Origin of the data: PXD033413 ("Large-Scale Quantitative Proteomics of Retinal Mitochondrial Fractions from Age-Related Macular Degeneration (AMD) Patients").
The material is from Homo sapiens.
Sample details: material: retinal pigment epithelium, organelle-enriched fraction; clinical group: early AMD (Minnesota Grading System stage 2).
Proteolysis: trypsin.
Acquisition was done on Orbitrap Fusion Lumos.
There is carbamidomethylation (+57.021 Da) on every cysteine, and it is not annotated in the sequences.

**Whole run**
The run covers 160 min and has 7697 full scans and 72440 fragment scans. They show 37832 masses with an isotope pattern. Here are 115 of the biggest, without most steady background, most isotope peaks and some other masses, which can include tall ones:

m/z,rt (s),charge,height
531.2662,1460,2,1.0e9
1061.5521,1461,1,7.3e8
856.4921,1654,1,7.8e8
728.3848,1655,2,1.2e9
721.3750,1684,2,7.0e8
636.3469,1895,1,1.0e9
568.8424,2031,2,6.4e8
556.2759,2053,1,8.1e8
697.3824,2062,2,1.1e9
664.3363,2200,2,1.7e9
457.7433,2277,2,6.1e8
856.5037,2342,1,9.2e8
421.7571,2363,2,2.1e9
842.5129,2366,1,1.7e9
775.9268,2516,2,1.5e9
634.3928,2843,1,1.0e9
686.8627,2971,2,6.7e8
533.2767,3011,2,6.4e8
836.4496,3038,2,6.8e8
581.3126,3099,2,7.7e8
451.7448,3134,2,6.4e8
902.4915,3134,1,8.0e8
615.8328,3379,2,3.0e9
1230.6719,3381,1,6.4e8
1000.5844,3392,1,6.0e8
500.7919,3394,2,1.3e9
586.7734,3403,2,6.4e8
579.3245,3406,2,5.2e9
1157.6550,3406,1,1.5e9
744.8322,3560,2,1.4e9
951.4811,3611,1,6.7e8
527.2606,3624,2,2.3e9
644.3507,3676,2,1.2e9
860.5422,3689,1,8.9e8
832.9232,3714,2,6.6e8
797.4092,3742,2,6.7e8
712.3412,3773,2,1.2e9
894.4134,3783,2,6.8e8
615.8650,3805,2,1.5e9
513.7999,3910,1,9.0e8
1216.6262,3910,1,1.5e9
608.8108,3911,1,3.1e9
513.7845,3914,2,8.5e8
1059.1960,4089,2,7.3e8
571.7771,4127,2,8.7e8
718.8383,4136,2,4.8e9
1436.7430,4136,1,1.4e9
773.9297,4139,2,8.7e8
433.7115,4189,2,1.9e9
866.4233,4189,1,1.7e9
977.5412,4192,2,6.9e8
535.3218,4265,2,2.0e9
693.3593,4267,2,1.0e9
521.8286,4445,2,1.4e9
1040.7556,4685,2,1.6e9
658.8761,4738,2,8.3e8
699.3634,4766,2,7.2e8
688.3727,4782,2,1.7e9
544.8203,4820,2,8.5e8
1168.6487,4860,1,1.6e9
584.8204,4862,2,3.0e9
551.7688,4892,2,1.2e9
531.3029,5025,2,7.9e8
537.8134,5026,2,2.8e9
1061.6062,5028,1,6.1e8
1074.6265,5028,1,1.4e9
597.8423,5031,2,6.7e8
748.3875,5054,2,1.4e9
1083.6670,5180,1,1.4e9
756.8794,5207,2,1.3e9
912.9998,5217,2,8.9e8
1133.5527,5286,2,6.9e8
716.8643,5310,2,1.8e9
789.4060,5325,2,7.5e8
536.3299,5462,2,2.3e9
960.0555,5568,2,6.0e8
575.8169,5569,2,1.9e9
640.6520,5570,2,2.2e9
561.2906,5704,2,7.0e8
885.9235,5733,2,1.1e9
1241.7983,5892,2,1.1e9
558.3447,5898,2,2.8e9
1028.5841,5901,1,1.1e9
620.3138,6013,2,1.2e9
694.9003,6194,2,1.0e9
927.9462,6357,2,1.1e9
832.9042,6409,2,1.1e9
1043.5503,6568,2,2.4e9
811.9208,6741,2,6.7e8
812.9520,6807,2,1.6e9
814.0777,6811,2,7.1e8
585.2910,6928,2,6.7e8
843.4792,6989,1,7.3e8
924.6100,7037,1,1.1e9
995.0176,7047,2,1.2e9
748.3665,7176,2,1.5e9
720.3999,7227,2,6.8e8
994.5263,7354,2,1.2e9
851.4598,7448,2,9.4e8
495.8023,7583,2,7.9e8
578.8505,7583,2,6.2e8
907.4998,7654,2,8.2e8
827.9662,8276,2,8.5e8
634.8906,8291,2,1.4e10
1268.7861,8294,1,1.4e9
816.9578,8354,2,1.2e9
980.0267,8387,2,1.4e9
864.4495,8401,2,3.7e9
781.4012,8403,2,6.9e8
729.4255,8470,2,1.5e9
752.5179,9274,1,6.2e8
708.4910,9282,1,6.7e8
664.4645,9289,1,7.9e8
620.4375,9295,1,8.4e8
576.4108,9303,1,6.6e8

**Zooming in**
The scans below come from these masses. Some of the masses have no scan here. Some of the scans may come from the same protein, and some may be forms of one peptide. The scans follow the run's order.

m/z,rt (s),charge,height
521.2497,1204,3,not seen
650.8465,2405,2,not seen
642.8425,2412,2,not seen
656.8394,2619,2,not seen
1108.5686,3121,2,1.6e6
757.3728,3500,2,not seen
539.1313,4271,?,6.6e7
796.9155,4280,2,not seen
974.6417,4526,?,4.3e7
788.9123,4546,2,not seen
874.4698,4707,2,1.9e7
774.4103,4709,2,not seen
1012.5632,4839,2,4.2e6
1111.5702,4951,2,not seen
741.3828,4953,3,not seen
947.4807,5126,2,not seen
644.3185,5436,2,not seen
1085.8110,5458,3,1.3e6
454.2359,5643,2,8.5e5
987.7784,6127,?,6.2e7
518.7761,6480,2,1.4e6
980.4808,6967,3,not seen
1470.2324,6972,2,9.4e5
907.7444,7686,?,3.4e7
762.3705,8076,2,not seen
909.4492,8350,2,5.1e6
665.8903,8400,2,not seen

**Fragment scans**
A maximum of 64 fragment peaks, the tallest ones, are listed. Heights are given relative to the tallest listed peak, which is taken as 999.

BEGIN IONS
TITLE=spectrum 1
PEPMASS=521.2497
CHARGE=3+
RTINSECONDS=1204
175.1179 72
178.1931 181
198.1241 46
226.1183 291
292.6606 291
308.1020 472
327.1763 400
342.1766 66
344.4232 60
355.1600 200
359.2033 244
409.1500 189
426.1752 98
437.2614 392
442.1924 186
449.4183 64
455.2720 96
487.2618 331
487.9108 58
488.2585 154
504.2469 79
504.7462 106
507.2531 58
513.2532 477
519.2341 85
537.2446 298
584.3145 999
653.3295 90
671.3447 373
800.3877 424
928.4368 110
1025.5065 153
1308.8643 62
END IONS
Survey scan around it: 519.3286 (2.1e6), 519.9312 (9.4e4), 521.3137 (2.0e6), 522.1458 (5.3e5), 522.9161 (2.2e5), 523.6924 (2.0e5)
Fragment assignments: y1 at 175.1179; y3 at 359.2033; y5 at 487.2618; y6 at 584.3145; y6++ at 292.6606; y7 at 671.3447; y8 at 800.3877; y9 at 928.4368; y10 at 1025.5065; y10++ at 513.2532; b2 at 308.1020; b3 at 409.1500; b4 at 537.2446; y3-NH3 at 342.1766; y7-H2O at 653.3295; y10-H2O++ at 504.2469; b4-H2O at 519.2341; int PQ-CO at 198.1241; int PQ at 226.1183; int PQE at 355.1600; int PQES at 442.1924
Proposed peptide: FCTKPQESPGAPSR
P(correct): 99%

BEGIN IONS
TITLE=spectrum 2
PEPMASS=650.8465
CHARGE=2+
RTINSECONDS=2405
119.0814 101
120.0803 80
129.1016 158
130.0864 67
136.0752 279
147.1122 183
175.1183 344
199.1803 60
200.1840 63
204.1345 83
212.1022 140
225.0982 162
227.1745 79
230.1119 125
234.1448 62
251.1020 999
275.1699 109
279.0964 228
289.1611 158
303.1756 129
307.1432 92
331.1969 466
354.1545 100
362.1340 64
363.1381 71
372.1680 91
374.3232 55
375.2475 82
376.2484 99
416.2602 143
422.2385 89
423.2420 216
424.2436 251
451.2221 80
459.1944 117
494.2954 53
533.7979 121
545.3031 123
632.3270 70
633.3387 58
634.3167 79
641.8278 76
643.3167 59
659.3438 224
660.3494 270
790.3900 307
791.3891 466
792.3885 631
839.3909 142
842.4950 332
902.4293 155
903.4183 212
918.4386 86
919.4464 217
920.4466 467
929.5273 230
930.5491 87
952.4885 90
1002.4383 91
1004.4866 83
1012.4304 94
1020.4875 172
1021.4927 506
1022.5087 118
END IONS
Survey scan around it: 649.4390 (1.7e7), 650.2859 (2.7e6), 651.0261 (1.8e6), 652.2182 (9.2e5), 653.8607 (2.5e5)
Fragment assignments: y1 at 147.1122; y2 at 234.1448; y3 at 331.1969; y8 at 842.4950; y9 at 929.5273; y10++ at 533.7979; b3 at 372.1680; b4 at 459.1944; y1-H2O at 129.1016; y1-NH3 at 130.0864; b3-H2O at 354.1545; b9-H2O at 952.4885; F immonium at 120.0803
Proposed peptide: FSHSPLTSLPSK
P(correct): 99%

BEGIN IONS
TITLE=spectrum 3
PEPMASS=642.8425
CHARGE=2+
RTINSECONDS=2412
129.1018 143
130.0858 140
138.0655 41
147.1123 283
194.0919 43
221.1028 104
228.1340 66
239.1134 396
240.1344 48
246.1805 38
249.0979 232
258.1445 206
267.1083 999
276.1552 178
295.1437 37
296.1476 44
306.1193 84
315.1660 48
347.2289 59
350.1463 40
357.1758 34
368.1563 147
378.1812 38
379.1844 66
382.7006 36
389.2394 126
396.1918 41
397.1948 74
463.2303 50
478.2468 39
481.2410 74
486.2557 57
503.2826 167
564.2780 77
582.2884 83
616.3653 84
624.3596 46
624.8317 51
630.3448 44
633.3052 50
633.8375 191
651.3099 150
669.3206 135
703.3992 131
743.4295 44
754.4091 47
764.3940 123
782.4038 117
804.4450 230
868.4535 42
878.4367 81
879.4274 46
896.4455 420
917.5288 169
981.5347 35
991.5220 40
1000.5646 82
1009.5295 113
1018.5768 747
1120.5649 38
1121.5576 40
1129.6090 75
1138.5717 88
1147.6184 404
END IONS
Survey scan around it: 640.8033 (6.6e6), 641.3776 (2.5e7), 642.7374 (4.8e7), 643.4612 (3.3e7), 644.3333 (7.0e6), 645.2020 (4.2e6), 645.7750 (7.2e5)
Fragment assignments: y1 at 147.1123; y2 at 276.1552; y3 at 389.2394; y4 at 503.2826; y5 at 616.3653; y6 at 703.3992; y7 at 804.4450; y8 at 917.5288; y9 at 1018.5768; y10 at 1147.6184; b2 at 267.1083; b3 at 368.1563; b4 at 481.2410; b5 at 582.2884; b6 at 669.3206; b7 at 782.4038; b8 at 896.4455; b9 at 1009.5295; b10 at 1138.5717; y1-H2O at 129.1018; y1-NH3 at 130.0858; y2-H2O at 258.1445; y4-NH3 at 486.2557; y9-H2O at 1000.5646; y10-H2O at 1129.6090; b2-H2O at 249.0979; b3-H2O at 350.1463; b4-H2O at 463.2303; b5-H2O at 564.2780; b6-H2O at 651.3099; b7-H2O at 764.3940; b7-H2O++ at 382.7006; b8-H2O at 878.4367; b8-NH3 at 879.4274; b9-H2O at 991.5220; b10-H2O at 1120.5649; a2 at 239.1134; a7 at 754.4091; a8 at 868.4535; a9 at 981.5347; precursor-H2O++ at 633.8375; int LN at 228.1340; int SLN at 315.1660; int NLE at 357.1758
Proposed peptide: HETLTSLNLEK
P(correct): 99%

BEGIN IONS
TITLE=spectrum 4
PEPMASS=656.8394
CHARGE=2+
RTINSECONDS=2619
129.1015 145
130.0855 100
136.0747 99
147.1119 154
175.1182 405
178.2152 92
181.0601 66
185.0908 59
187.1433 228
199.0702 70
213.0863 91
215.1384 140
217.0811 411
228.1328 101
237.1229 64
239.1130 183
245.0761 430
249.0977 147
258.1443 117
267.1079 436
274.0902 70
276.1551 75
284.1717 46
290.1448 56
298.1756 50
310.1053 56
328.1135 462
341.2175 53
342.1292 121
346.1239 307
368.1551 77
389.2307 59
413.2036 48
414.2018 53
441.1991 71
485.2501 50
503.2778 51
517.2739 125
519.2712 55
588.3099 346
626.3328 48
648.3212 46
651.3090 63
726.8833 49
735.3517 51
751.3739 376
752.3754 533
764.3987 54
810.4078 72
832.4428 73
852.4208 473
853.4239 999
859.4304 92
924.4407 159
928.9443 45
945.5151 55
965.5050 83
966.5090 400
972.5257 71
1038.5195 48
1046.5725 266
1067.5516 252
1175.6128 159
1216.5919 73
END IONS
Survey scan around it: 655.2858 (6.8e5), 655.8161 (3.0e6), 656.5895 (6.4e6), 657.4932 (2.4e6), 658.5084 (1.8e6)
Against scan 3, the neutral mass is about 27.99 Da heavier. Shared peaks include scan 3's b2, b3, y1, y2 and y4. Moved by the same mass: scan 3's b7 to 810.4078, b8 to 924.4407, y7 to 832.4428, y8 to 945.5151, y9 to 1046.5725.
Fragment assignments: y1 at 147.1119; y2 at 276.1551; y4 at 503.2778; y7 at 832.4428; y8 at 945.5151; y9 at 1046.5725; y10 at 1175.6128; y10++ at 588.3099; b2 at 267.1079; b3 at 368.1551; b7 at 810.4078; b8 at 924.4407; b9++ at 519.2712; y1-H2O at 129.1015; y1-NH3 at 130.0855; y2-H2O at 258.1443; b2-H2O at 249.0977; a2 at 239.1130; precursor-NH3++ at 648.3212; int LNL at 341.2175
Proposed peptide: HETLTS(+27.99)LNLEK
P(correct): 60%
Next best: HETLT(+27.99)SLNLEK - 25%; another sequence or form - 15%

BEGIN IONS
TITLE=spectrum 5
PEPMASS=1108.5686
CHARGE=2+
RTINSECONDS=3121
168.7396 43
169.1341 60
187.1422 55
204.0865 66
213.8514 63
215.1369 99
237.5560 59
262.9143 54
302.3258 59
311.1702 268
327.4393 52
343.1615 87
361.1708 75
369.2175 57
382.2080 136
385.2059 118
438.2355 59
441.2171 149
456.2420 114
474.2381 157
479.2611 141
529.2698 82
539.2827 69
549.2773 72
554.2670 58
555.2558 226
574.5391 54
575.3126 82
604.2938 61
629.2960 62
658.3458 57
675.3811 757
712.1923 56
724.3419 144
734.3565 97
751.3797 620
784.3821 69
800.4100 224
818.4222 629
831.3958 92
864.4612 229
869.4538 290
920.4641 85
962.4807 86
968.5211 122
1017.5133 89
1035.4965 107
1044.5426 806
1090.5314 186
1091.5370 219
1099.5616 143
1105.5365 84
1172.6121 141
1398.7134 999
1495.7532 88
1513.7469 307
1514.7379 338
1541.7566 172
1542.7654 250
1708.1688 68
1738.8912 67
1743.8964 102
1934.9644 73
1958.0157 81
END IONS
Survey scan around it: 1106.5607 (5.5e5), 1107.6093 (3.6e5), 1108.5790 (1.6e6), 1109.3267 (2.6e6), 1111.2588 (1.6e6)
Fragment assignments: y4 at 479.2611; y6 at 675.3811; y8 at 869.4538; y9 at 968.5211; y11 at 1172.6121; y13 at 1398.7134; y14 at 1513.7469; b2 at 215.1369; b6 at 575.3126; b8 at 818.4222; b15 at 1541.7566; y6-NH3 at 658.3458; y14-H2O at 1495.7532; b4-H2O at 385.2059; b5-H2O at 456.2420; b8-H2O at 800.4100; a2 at 187.1422; precursor-H2O++ at 1099.5616; int PVN at 311.1702; int TSTA at 361.1708; int PVNA at 382.2080; y14 isotope at 1514.7379; b15 isotope at 1542.7654
Proposed peptide: LTSTATKDPEGFVGHPVNAFK
P(correct): 90%

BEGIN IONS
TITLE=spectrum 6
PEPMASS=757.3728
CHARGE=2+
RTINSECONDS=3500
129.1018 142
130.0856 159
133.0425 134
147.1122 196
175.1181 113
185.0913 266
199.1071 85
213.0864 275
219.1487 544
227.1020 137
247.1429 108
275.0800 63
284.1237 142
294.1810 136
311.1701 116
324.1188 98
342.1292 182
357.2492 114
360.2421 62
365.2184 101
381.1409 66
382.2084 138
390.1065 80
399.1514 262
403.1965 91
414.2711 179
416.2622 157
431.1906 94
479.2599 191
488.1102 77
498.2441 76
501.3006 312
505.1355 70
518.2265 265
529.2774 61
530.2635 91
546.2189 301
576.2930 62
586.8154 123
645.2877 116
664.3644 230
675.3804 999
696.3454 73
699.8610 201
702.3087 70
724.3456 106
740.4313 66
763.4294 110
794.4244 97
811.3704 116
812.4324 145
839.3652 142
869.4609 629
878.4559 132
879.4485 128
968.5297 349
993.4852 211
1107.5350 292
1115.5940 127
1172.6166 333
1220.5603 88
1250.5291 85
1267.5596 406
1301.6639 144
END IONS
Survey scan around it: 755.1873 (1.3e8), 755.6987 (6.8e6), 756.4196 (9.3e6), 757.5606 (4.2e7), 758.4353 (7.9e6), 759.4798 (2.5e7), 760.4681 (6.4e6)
Compared with scan 5, this peptide measures about 702.39 Da lighter. Shared peaks include that scan's y4, y6, y8, y9 and y11. Shifted by that mass: scan 5's b15 to 839.3652 (b8 here).
Fragment assignments: y1 at 147.1122; y2 at 294.1810; y3 at 365.2184; y4 at 479.2599; y6 at 675.3804; y7 at 812.4324; y8 at 869.4609; y9 at 968.5297; y10 at 1115.5940; y11 at 1172.6166; y11++ at 586.8154; y12 at 1301.6639; y13++ at 699.8610; b2 at 213.0864; b3 at 342.1292; b4 at 399.1514; b5 at 546.2189; b6 at 645.2877; b7 at 702.3087; b8 at 839.3652; b12 at 1220.5603; y1-H2O at 129.1018; y1-NH3 at 130.0856; b3-H2O at 324.1188; b4-H2O at 381.1409; a2 at 185.0913; a5 at 518.2265; a8 at 811.3704; int PE-CO at 199.1071; int FV-CO at 219.1487; int PE at 227.1020; int FV at 247.1429; int PEG at 284.1237; int PVN at 311.1701; int PVNA at 382.2084; int PEGF at 431.1906; int PVNAF at 529.2774; int PEGFV at 530.2635
Proposed peptide: DPEGFVGHPVNAFK
P(correct): 99%

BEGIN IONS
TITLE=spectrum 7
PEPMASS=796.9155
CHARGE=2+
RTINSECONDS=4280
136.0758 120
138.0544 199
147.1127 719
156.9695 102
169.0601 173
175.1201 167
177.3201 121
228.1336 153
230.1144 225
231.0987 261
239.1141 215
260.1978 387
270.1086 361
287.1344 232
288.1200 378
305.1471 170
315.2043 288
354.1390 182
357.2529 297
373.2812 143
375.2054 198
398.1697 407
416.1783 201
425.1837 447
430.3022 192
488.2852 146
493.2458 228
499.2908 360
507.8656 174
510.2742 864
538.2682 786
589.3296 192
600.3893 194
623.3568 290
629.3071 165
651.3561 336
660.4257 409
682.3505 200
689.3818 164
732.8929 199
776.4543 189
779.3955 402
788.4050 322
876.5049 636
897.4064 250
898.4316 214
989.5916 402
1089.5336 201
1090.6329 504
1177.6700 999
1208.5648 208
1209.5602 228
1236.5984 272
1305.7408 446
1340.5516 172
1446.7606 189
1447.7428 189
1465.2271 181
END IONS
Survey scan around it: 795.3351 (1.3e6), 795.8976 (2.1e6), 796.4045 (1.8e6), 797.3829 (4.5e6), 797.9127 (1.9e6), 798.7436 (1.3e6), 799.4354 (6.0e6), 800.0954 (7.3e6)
Fragment assignments: y1 at 147.1127; y2 at 260.1978; y3 at 357.2529; y5 at 660.4257; y7 at 876.5049; y8 at 989.5916; y9 at 1090.6329; y10 at 1177.6700; y10++ at 589.3296; y11 at 1305.7408; b3 at 288.1200; b4 at 416.1783; b10 at 1089.5336; b11 at 1236.5984; y13-NH3 at 1446.7606; b2-H2O at 169.0601; b3-H2O at 270.1086; b4-H2O at 398.1697; precursor-NH3++ at 788.4050; int TQ at 230.1144
Proposed peptide: (+42.01)-SGTQSTITDRFPLK
P(correct): 99%

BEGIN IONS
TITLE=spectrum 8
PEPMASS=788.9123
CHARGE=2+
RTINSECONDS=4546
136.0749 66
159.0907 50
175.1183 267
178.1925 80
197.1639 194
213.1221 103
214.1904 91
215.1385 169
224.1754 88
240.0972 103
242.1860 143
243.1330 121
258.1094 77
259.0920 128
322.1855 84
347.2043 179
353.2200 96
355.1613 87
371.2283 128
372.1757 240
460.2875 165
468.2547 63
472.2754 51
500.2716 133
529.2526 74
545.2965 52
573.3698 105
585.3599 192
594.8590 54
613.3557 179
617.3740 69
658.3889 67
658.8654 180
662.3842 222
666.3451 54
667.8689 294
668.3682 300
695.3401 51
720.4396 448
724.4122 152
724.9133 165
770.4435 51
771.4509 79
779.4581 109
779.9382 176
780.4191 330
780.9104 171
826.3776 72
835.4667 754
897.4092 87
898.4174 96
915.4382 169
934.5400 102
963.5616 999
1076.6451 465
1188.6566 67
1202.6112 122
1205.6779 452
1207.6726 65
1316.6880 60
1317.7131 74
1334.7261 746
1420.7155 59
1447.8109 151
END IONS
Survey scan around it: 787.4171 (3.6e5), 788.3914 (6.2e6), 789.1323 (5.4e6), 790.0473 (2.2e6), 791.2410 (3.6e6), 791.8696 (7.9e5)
Fragment assignments: y1 at 175.1183; y6 at 662.3842; y13 at 1420.7155; b4 at 472.2754; b8 at 915.4382; b11 at 1202.6112; y12-H2O++ at 666.3451; b8-NH3 at 898.4174; W immonium at 159.0907
Proposed peptide: RAFPAWADTSVLSR
P(correct): 90%
Probably mixed in: KIEEIKDFLLTAR, charge 2, m/z 788.46; its peaks: b2 at 242.1860; y3 at 347.2043; b3 at 371.2283; y4 at 460.2875; b4 at 500.2716; y5 at 573.3698; b5 at 613.3557; y6 at 720.4396; y7 at 835.4667; y8 at 963.5616; y9 at 1076.6451; y11 at 1334.7261; y12 at 1447.8109

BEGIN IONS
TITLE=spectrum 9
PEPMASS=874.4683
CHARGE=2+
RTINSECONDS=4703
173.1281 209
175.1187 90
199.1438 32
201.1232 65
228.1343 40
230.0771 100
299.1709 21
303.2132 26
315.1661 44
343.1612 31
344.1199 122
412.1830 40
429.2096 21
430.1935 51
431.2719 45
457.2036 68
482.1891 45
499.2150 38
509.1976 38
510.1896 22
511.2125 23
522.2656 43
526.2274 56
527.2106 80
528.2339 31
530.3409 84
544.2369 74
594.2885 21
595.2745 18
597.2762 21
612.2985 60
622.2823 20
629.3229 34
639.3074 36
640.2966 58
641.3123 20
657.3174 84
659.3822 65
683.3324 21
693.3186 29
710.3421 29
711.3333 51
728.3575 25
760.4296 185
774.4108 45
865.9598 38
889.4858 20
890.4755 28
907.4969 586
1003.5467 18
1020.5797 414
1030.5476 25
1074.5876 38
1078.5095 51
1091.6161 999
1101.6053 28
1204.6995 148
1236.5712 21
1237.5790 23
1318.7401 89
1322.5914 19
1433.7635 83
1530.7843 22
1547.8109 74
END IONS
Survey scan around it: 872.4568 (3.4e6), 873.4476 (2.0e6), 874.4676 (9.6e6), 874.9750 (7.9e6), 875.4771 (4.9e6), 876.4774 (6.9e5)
Fragment assignments: y1 at 175.1187; y2 at 303.2132; y3 at 431.2719; y4 at 530.3409; y5 at 659.3822; y6 at 760.4296; y7 at 907.4969; y8 at 1020.5797; y9 at 1091.6161; y10 at 1204.6995; y11 at 1318.7401; y12 at 1433.7635; y13 at 1547.8109; y13++ at 774.4108; b2 at 201.1232; b3 at 315.1661; b4 at 430.1935; b5 at 544.2369; b6 at 657.3174; b7 at 728.3575; y7-H2O at 889.4858; y7-NH3 at 890.4755; y8-NH3 at 1003.5467; y9-NH3 at 1074.5876; y13-NH3 at 1530.7843; b4-H2O at 412.1830; b5-H2O at 526.2274; b5-NH3 at 527.2106; b6-H2O at 639.3074; b6-NH3 at 640.2966; b7-H2O at 710.3421; b7-NH3 at 711.3333; a2 at 173.1281; a6 at 629.3229; precursor-NH3++ at 865.9598; int IN at 228.1343; int ND at 230.0771; int NIA at 299.1709; int IND at 343.1612; int NDN at 344.1199; int INDN at 457.2036
Proposed peptide: SINDNIAIFTEVQKR
P(correct): 99%

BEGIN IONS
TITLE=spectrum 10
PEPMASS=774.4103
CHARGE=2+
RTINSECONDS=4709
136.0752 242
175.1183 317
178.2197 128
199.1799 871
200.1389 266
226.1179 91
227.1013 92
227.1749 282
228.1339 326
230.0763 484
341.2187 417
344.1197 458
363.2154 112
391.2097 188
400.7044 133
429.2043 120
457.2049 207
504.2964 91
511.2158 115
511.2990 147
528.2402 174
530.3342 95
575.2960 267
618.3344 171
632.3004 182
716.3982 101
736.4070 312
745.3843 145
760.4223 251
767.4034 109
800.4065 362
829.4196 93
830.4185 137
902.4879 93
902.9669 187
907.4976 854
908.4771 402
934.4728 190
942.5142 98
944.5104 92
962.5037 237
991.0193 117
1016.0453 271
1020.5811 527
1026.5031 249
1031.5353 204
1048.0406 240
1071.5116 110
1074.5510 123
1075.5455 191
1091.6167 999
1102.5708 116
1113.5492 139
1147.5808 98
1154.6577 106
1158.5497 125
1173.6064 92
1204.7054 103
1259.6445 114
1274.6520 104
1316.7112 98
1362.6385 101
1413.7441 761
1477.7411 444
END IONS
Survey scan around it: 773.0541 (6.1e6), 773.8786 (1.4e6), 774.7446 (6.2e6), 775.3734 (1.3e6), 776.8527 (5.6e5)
Relative to scan 9, the neutral mass is about 200.12 Da lighter. The peaks in common include that scan's y1, y4, y6, y7, y8, y9 and y10. Moved by the same mass: that scan's b4 to 230.0763 (b2 here), b5 to 344.1197 (b3 here), b6 to 457.2049 (b4 here), b7 to 528.2402 (b5 here).
Fragment assignments: y1 at 175.1183; y4 at 530.3342; y6 at 760.4223; y7 at 907.4976; y8 at 1020.5811; y9 at 1091.6167; y10 at 1204.7054; b2 at 230.0763; b3 at 344.1197; b4 at 457.2049; b5 at 528.2402; b5-NH3 at 511.2158
Proposed peptide: NDNIAIFTEVQKR
P(correct): 99%

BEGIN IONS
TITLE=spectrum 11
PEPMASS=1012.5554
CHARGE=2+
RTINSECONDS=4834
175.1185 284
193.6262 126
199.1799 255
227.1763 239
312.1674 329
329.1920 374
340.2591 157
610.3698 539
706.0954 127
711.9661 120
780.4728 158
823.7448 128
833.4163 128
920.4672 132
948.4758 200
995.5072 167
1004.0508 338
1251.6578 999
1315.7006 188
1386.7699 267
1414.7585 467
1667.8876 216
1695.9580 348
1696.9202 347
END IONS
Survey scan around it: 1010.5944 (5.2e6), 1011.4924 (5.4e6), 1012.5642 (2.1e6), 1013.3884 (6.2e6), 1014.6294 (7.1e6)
Fragment assignments: y1 at 175.1185; y3 at 329.1920; y6 at 610.3698; y8 at 780.4728; y12 at 1251.6578; b2 at 227.1763; b3 at 340.2591; b11 at 1315.7006; b12 at 1414.7585; b15 at 1695.9580; y3-NH3 at 312.1674; a2 at 199.1799; a12 at 1386.7699; precursor-NH3++ at 1004.0508
Proposed peptide: ILIYNRPNMEAVPLAPGR
P(correct): 90%

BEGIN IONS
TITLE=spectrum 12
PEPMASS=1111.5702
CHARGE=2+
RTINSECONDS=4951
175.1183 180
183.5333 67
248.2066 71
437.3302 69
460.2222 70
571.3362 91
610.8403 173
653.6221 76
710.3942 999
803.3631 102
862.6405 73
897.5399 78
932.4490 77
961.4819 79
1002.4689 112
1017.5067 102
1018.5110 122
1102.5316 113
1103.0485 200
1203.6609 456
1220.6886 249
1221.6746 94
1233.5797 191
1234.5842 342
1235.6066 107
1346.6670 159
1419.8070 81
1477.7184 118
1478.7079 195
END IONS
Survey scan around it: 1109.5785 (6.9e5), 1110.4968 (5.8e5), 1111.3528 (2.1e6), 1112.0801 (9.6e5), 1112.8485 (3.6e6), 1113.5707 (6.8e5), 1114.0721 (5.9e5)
Fragment assignments: y1 at 175.1183; y4 at 571.3362; y7 at 897.5399; y10 at 1220.6886; y10++ at 610.8403; y12 at 1419.8070; y12++ at 710.3942; b4 at 460.2222; b7 at 803.3631; b9 at 1002.4689; y10-NH3 at 1203.6609; b14-H2O at 1477.7184; b14-NH3 at 1478.7079; precursor-NH3++ at 1103.0485
Proposed peptide: VVTCEVDAQPPELGRPLWR
P(correct): 90%

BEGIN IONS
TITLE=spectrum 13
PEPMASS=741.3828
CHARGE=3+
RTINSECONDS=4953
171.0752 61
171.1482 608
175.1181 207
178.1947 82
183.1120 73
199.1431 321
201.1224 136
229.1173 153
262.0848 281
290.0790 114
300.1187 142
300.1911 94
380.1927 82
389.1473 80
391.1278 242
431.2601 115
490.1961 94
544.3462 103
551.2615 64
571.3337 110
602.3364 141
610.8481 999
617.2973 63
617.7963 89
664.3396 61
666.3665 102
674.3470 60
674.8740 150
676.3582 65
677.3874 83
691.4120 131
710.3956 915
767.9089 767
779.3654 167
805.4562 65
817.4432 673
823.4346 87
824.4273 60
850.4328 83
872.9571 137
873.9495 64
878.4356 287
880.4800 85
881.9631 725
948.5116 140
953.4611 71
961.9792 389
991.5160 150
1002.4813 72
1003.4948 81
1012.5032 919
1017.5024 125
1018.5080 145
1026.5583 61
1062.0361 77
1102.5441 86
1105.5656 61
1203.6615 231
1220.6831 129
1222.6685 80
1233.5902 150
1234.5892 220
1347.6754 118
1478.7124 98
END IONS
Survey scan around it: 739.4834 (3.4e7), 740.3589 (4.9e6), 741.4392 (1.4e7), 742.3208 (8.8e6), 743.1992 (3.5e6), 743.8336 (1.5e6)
Same neutral mass as scan 12, at another charge and at about the same time. The peaks in common include that scan's y1, y4, y10, y10++ and y12++.
Fragment assignments: y1 at 175.1181; y4 at 571.3337; y10 at 1220.6831; y10++ at 610.8481; y11++ at 674.8740; y12++ at 710.3956; y13++ at 767.9089; y14++ at 817.4432; y15++ at 881.9631; y16++ at 961.9792; y17++ at 1012.5032; y18++ at 1062.0361; b2 at 199.1431; b3 at 300.1911; y10-NH3 at 1203.6615; y10-NH3++ at 602.3364; y11-NH3++ at 666.3665; y15-H2O++ at 872.9571; y16-NH3++ at 953.4611; y17-H2O++ at 1003.4948; a2 at 171.1482; int VT-H2O at 183.1120; int VT at 201.1224; int TC at 262.0848; int CE at 290.0790; int CEV at 389.1473; int TCE at 391.1278; int VTCE at 490.1961
Proposed peptide: VVTCEVDAQPPELGRPLWR
P(correct): 99%
Probably mixed in: LDETGNLMISEGHFASETIR, charge 3, m/z 740.69; its peaks: b2 at 229.1173; y6 at 676.3582; y7 at 823.4346; y9 at 1017.5024; y11 at 1233.5902

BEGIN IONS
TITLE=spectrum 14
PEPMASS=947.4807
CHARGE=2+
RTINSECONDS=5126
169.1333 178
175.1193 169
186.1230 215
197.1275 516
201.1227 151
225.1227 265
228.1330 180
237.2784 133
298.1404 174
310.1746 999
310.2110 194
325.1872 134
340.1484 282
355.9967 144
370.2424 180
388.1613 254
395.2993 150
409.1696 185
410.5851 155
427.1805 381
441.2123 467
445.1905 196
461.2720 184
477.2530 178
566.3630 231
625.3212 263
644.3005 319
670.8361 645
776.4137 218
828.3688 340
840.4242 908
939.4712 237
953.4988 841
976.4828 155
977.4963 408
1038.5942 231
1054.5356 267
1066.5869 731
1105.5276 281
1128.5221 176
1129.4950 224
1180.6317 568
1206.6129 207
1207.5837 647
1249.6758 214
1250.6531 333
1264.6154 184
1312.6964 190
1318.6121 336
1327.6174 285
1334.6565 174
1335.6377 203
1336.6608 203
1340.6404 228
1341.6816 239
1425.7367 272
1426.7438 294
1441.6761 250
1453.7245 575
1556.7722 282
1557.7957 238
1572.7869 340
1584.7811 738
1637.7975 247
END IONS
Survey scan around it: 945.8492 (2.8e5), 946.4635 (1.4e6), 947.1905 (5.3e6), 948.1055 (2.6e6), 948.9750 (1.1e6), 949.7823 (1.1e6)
Fragment assignments: y2 at 310.1746; y3 at 441.2123; y6 at 828.3688; y8 at 1054.5356; y10 at 1250.6531; b6 at 644.3005; b8 at 840.4242; b9 at 953.4988; b9++ at 477.2530; b10 at 1066.5869; b11 at 1180.6317; b12 at 1340.6404; b12++ at 670.8361; b13 at 1453.7245; b14 at 1584.7811; a10 at 1038.5942; a13 at 1425.7367; a14 at 1556.7722; int PV-CO at 169.1333; int PV at 197.1275; int LN at 228.1330; int PVL at 310.2110; int LNC at 388.1613; a13 isotope at 1426.7438
Proposed peptide: VDREGSPVLLNCLMYK
P(correct): 99%
Probably mixed in: ELDSLQTEAESLDNTVK, charge 2, m/z 946.46; its peaks: b4 at 445.1905; y4 at 461.2720; y7 at 776.4137; y9 at 976.4828; y10 at 1105.5276

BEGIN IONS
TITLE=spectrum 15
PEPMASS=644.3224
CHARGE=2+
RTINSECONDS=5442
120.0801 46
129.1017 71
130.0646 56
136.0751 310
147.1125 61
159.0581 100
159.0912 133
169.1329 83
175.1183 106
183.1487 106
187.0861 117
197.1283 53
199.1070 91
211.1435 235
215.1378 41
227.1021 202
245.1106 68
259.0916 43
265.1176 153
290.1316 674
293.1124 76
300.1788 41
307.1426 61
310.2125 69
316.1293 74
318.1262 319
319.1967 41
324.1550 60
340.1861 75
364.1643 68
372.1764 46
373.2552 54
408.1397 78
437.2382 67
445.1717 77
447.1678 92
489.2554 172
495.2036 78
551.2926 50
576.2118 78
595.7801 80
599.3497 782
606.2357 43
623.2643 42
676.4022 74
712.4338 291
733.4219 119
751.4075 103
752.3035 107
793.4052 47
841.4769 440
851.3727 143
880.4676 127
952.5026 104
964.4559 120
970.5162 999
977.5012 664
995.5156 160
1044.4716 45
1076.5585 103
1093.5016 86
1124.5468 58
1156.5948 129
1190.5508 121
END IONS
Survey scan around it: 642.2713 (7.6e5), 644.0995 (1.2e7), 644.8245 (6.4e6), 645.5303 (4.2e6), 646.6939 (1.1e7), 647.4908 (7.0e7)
Fragment assignments: y1 at 175.1183; y3 at 373.2552; y5 at 599.3497; y5++ at 300.1788; y6 at 712.4338; y7 at 841.4769; y8 at 970.5162; y9 at 1156.5948; b2 at 318.1262; b3 at 447.1678; b4 at 576.2118; y8-H2O at 952.5026; a2 at 290.1316; int LP-CO at 183.1487; int PE-CO at 199.1070; int LP at 211.1435; int PE at 227.1021; int EE at 259.0916; int WE at 316.1293; int ELP at 340.1861; int EEL at 372.1764; int WEE at 445.1717; W immonium at 159.0912
Proposed peptide: MWEELPEVVR
P(correct): 99%
Probably mixed in: YEDFGPLFTAK, charge 2, m/z 644.31; its peaks: y1 at 147.1125; b2 at 293.1124; y3 at 319.1967; b3 at 408.1397; y6 at 676.4022; y7 at 733.4219; y9 at 995.5156

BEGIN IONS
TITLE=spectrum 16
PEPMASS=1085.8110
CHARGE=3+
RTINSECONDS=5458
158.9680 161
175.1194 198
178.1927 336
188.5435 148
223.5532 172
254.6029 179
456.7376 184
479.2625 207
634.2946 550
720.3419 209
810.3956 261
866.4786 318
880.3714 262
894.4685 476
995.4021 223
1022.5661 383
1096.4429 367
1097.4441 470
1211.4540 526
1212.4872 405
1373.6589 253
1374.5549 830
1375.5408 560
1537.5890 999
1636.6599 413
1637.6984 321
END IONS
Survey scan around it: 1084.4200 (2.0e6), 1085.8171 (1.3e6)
Fragment assignments: y1 at 175.1194; y5 at 634.2946; y7 at 880.3714; y8 at 995.4021; y9 at 1096.4429; y10 at 1211.4540; y11 at 1374.5549; y12 at 1537.5890; y13 at 1636.6599; b8 at 894.4685; b14++ at 810.3956; b13-NH3++ at 720.3419; a8 at 866.4786; int DLHL at 479.2625; y9 isotope at 1097.4441
Proposed peptide: GTKEDLHLPSTNYYVYYDTDMDQAMER
P(correct): 90%

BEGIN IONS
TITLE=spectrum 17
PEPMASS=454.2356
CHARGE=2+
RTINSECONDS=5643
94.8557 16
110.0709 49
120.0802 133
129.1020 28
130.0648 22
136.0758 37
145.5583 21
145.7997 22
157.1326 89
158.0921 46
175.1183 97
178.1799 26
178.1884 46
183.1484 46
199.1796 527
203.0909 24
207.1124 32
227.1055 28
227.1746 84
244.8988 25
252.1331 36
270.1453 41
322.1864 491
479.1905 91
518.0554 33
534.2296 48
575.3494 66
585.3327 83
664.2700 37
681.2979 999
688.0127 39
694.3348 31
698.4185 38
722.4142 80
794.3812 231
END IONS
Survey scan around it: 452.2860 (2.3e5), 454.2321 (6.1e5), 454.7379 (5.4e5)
Fragment assignments: y1 at 175.1183; y2 at 322.1864; y4 at 534.2296; y5 at 681.2979; y6 at 794.3812; b2 at 227.1746; y1-NH3 at 158.0921; y5-NH3 at 664.2700; a2 at 199.1796; F immonium at 120.0802
Proposed peptide: IIFD(-18.01)DFR
P(correct): 45%
Next best: IIFDD(-18.01)FR - 45%

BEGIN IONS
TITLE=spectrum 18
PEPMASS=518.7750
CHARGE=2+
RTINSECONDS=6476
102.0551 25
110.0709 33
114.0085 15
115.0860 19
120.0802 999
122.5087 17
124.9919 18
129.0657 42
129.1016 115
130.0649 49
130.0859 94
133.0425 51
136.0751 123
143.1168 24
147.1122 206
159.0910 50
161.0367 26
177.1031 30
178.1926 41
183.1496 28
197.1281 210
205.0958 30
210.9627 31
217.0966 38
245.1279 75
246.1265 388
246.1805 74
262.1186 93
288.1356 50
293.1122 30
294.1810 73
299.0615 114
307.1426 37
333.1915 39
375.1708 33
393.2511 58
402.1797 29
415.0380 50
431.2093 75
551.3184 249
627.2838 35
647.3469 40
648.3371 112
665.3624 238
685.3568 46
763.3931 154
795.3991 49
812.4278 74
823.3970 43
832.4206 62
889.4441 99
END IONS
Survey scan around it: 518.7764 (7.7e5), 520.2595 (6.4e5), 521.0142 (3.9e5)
Fragment assignments: y1 at 147.1122; y2 at 246.1805; y3 at 393.2511; y5 at 551.3184; y6 at 665.3624; y7 at 812.4278; y1-H2O at 129.1016; y1-NH3 at 130.0859; y6-H2O at 647.3469; y6-NH3 at 648.3371; y7-NH3 at 795.3991; a2 at 197.1281; int FN at 262.1186; F immonium at 120.0802
Proposed peptide: (-17.03)-QIFNGTFVK
P(correct): 99%

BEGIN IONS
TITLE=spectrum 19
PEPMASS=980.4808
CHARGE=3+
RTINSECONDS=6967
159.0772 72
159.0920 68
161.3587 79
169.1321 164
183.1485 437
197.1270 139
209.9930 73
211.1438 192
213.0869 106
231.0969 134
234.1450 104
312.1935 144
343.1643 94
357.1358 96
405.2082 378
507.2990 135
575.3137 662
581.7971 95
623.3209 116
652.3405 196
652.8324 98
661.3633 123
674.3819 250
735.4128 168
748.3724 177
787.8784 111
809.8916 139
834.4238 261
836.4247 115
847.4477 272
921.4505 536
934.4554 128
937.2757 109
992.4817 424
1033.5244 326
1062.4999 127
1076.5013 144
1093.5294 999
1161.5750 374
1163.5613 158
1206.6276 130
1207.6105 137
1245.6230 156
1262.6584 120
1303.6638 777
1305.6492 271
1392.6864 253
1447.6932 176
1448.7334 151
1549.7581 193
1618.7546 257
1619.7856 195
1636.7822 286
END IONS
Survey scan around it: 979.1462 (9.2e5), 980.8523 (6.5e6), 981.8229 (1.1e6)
Fragment assignments: y2 at 234.1450; y4 at 405.2082; y6 at 575.3137; y7 at 674.3819; y8 at 834.4238; y9 at 921.4505; y10 at 992.4817; y11 at 1093.5294; y12 at 1206.6276; y13 at 1303.6638; y13++ at 652.3405; y15 at 1447.6932; b2 at 197.1270; b6 at 661.3633; b7 at 847.4477; b8 at 1033.5244; b9 at 1161.5750; b13 at 1549.7581; b14 at 1636.7822; y11-NH3 at 1076.5013; b10-NH3 at 1245.6230; b14-H2O at 1618.7546; b14-H2O++ at 809.8916; a2 at 169.1321; int TG at 159.0772; int PI-CO at 183.1485; int PI at 211.1438; int TE-H2O at 213.0869; int TE at 231.0969; int PIT at 312.1935; int PVLDHW at 748.3724; W immonium at 159.0920
Proposed peptide: VPVLDHWWQTETGSPITASCVGLGNSK
P(correct): 99%

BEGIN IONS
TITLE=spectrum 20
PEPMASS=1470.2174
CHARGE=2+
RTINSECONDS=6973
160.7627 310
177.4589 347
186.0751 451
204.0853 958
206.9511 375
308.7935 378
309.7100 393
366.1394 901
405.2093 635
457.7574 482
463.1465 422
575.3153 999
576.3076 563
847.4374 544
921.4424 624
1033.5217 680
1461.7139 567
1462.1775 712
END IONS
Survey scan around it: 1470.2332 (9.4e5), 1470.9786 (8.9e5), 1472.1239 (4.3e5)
The same neutral mass as scan 19, at another charge and at about the same time. Shared peaks include scan 19's b7, b8, y4, y6 and y9.
Fragment assignments: y4 at 405.2093; y6 at 575.3153; y9 at 921.4424; b7 at 847.4374; b8 at 1033.5217; precursor-NH3++ at 1461.7139
Proposed peptide: VPVLDHWWQTETGSPITASCVGLGNSK
P(correct): 60%
Next best: another sequence or form - 40%

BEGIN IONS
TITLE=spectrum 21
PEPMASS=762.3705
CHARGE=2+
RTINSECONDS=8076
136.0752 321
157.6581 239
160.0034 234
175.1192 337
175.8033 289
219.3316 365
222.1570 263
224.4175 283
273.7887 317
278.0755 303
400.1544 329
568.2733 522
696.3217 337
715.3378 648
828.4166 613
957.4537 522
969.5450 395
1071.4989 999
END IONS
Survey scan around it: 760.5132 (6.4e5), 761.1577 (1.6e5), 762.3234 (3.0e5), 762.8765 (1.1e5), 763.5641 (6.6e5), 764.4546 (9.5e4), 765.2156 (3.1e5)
Fragment assignments: y1 at 175.1192; y4 at 568.2733; y5 at 715.3378; y6 at 828.4166; y7 at 957.4537; y8 at 1071.4989; b6 at 696.3217; Y immonium at 136.0752
Proposed peptide: (-17.03)-QEVINELFYTER
P(correct): 99%

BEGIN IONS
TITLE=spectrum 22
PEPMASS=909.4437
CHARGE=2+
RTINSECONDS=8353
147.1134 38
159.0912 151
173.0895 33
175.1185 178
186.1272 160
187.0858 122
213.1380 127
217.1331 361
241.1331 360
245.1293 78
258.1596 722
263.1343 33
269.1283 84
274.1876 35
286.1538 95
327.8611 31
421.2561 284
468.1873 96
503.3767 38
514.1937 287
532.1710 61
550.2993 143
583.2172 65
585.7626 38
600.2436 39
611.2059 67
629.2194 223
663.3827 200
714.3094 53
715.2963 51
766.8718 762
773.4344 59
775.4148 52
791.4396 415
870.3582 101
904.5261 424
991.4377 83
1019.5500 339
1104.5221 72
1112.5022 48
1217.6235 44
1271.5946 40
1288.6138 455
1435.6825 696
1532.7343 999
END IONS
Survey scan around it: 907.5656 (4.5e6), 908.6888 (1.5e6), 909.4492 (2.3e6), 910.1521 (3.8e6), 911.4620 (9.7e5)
Fragment assignments: y1 at 175.1185; y2 at 274.1876; y3 at 421.2561; y4 at 550.2993; y5 at 663.3827; y6 at 791.4396; y7 at 904.5261; y8 at 1019.5500; y11 at 1288.6138; y12 at 1435.6825; y13 at 1532.7343; y13++ at 766.8718; b2 at 286.1538; y6-H2O at 773.4344; y11-NH3 at 1271.5946; a2 at 258.1596; int PF-CO at 217.1331; int PF at 245.1293; int PFD(-18.01)GD at 514.1937; int PFD(-18.01)GDD at 629.2194; W immonium at 159.0912
Proposed peptide: WVPFD(-18.01)GDDIQLEFVR
P(correct): 45%
Next best: WVPFDGD(-18.01)DIQLEFVR - 45%

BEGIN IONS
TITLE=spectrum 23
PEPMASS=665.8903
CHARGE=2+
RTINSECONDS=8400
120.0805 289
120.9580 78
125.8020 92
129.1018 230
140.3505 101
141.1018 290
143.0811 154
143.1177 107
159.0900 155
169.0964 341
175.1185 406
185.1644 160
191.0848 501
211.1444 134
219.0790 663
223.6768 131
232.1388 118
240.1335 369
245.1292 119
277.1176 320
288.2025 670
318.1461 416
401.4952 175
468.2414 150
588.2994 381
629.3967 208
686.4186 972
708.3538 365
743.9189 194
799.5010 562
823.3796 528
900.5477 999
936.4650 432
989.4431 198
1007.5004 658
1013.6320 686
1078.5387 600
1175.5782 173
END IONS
Fragment assignments: y1 at 175.1185; y2 at 288.2025; y5 at 629.3967; y6 at 686.4186; y7 at 799.5010; y8 at 900.5477; y9 at 1013.6320; b2 at 219.0790; b3 at 318.1461; a2 at 191.0848
Proposed peptide: SMVLTLGLIDLR
P(correct): 99%

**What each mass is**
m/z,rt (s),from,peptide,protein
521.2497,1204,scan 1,FCTKPQESPGAPSR,FAM162A
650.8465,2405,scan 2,FSHSPLTSLPSK,KCNB1
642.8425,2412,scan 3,HETLTSLNLEK,FAM162A
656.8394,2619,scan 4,HETLTS(+27.99)LNLEK (site uncertain),FAM162A
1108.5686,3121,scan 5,LTSTATKDPEGFVGHPVNAFK,P4HA1
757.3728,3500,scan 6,DPEGFVGHPVNAFK,P4HA1
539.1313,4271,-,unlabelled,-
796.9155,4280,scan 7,(+42.01)-SGTQSTITDRFPLK,ARHGEF12
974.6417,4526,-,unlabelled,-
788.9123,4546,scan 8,RAFPAWADTSVLSR,ALDH6A1
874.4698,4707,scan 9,SINDNIAIFTEVQKR,CKAP4
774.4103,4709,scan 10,NDNIAIFTEVQKR,CKAP4
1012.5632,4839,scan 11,ILIYNRPNMEAVPLAPGR,ACSS3
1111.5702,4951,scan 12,VVTCEVDAQPPELGRPLWR,COMTD1
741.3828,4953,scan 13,VVTCEVDAQPPELGRPLWR,COMTD1
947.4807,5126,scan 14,VDREGSPVLLNCLMYK,STT3A
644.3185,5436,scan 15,MWEELPEVVR,BDH1
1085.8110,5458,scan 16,GTKEDLHLPSTNYYVYYDTDMDQAMER,RETSAT
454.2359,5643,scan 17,IIFD(-18.01)DFR (site uncertain),STT3A
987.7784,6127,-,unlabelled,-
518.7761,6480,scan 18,(-17.03)-QIFNGTFVK,RPL7
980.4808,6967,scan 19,VPVLDHWWQTETGSPITASCVGLGNSK,ACSS3
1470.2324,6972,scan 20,VPVLDHWWQTETGSPITASCVGLGNSK (uncertain),"ACSS3, if the peptide is right"
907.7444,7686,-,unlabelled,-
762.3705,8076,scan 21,(-17.03)-QEVINELFYTER,ARHGEF12
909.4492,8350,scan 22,WVPFD(-18.01)GDDIQLEFVR (site uncertain),DDOST
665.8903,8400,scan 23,SMVLTLGLIDLR,ATPAF2

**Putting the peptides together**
- Scans 1, 3 and 4: 2 peptides of Protein FAM162A (FAM162A, Q96A26). These scans cover residues 40-53 and 129-139 of its 154 residues.
- Scans 5 and 6: 2 peptides of Prolyl 4-hydroxylase subunit alpha-1 (P4HA1, P13674). These scans cover residues 66-86 of its 534 residues.
- Scans 7 and 21: 2 peptides of Rho guanine nucleotide exchange factor 12 (ARHGEF12, Q9NZN5). These scans cover residues 2-15 and 789-800 of its 1544 residues.
- Scans 9 and 10: 2 peptides of Cytoskeleton-associated protein 4 (CKAP4, Q07065). These scans cover residues 247-261 of its 602 residues.
- Scans 11 and 19: 2 peptides of Acyl-CoA synthetase short-chain family member 3, mitochondrial (ACSS3, Q9H6R3). These scans cover residues 252-269 and 442-468 of its 686 residues. Scan 20 may belong here too.
- Scans 14 and 17: 2 peptides of Dolichyl-diphosphooligosaccharide--protein glycosyltransferase subunit STT3A (STT3A, P46977). These scans cover residues 500-506 and 626-641 of its 705 residues.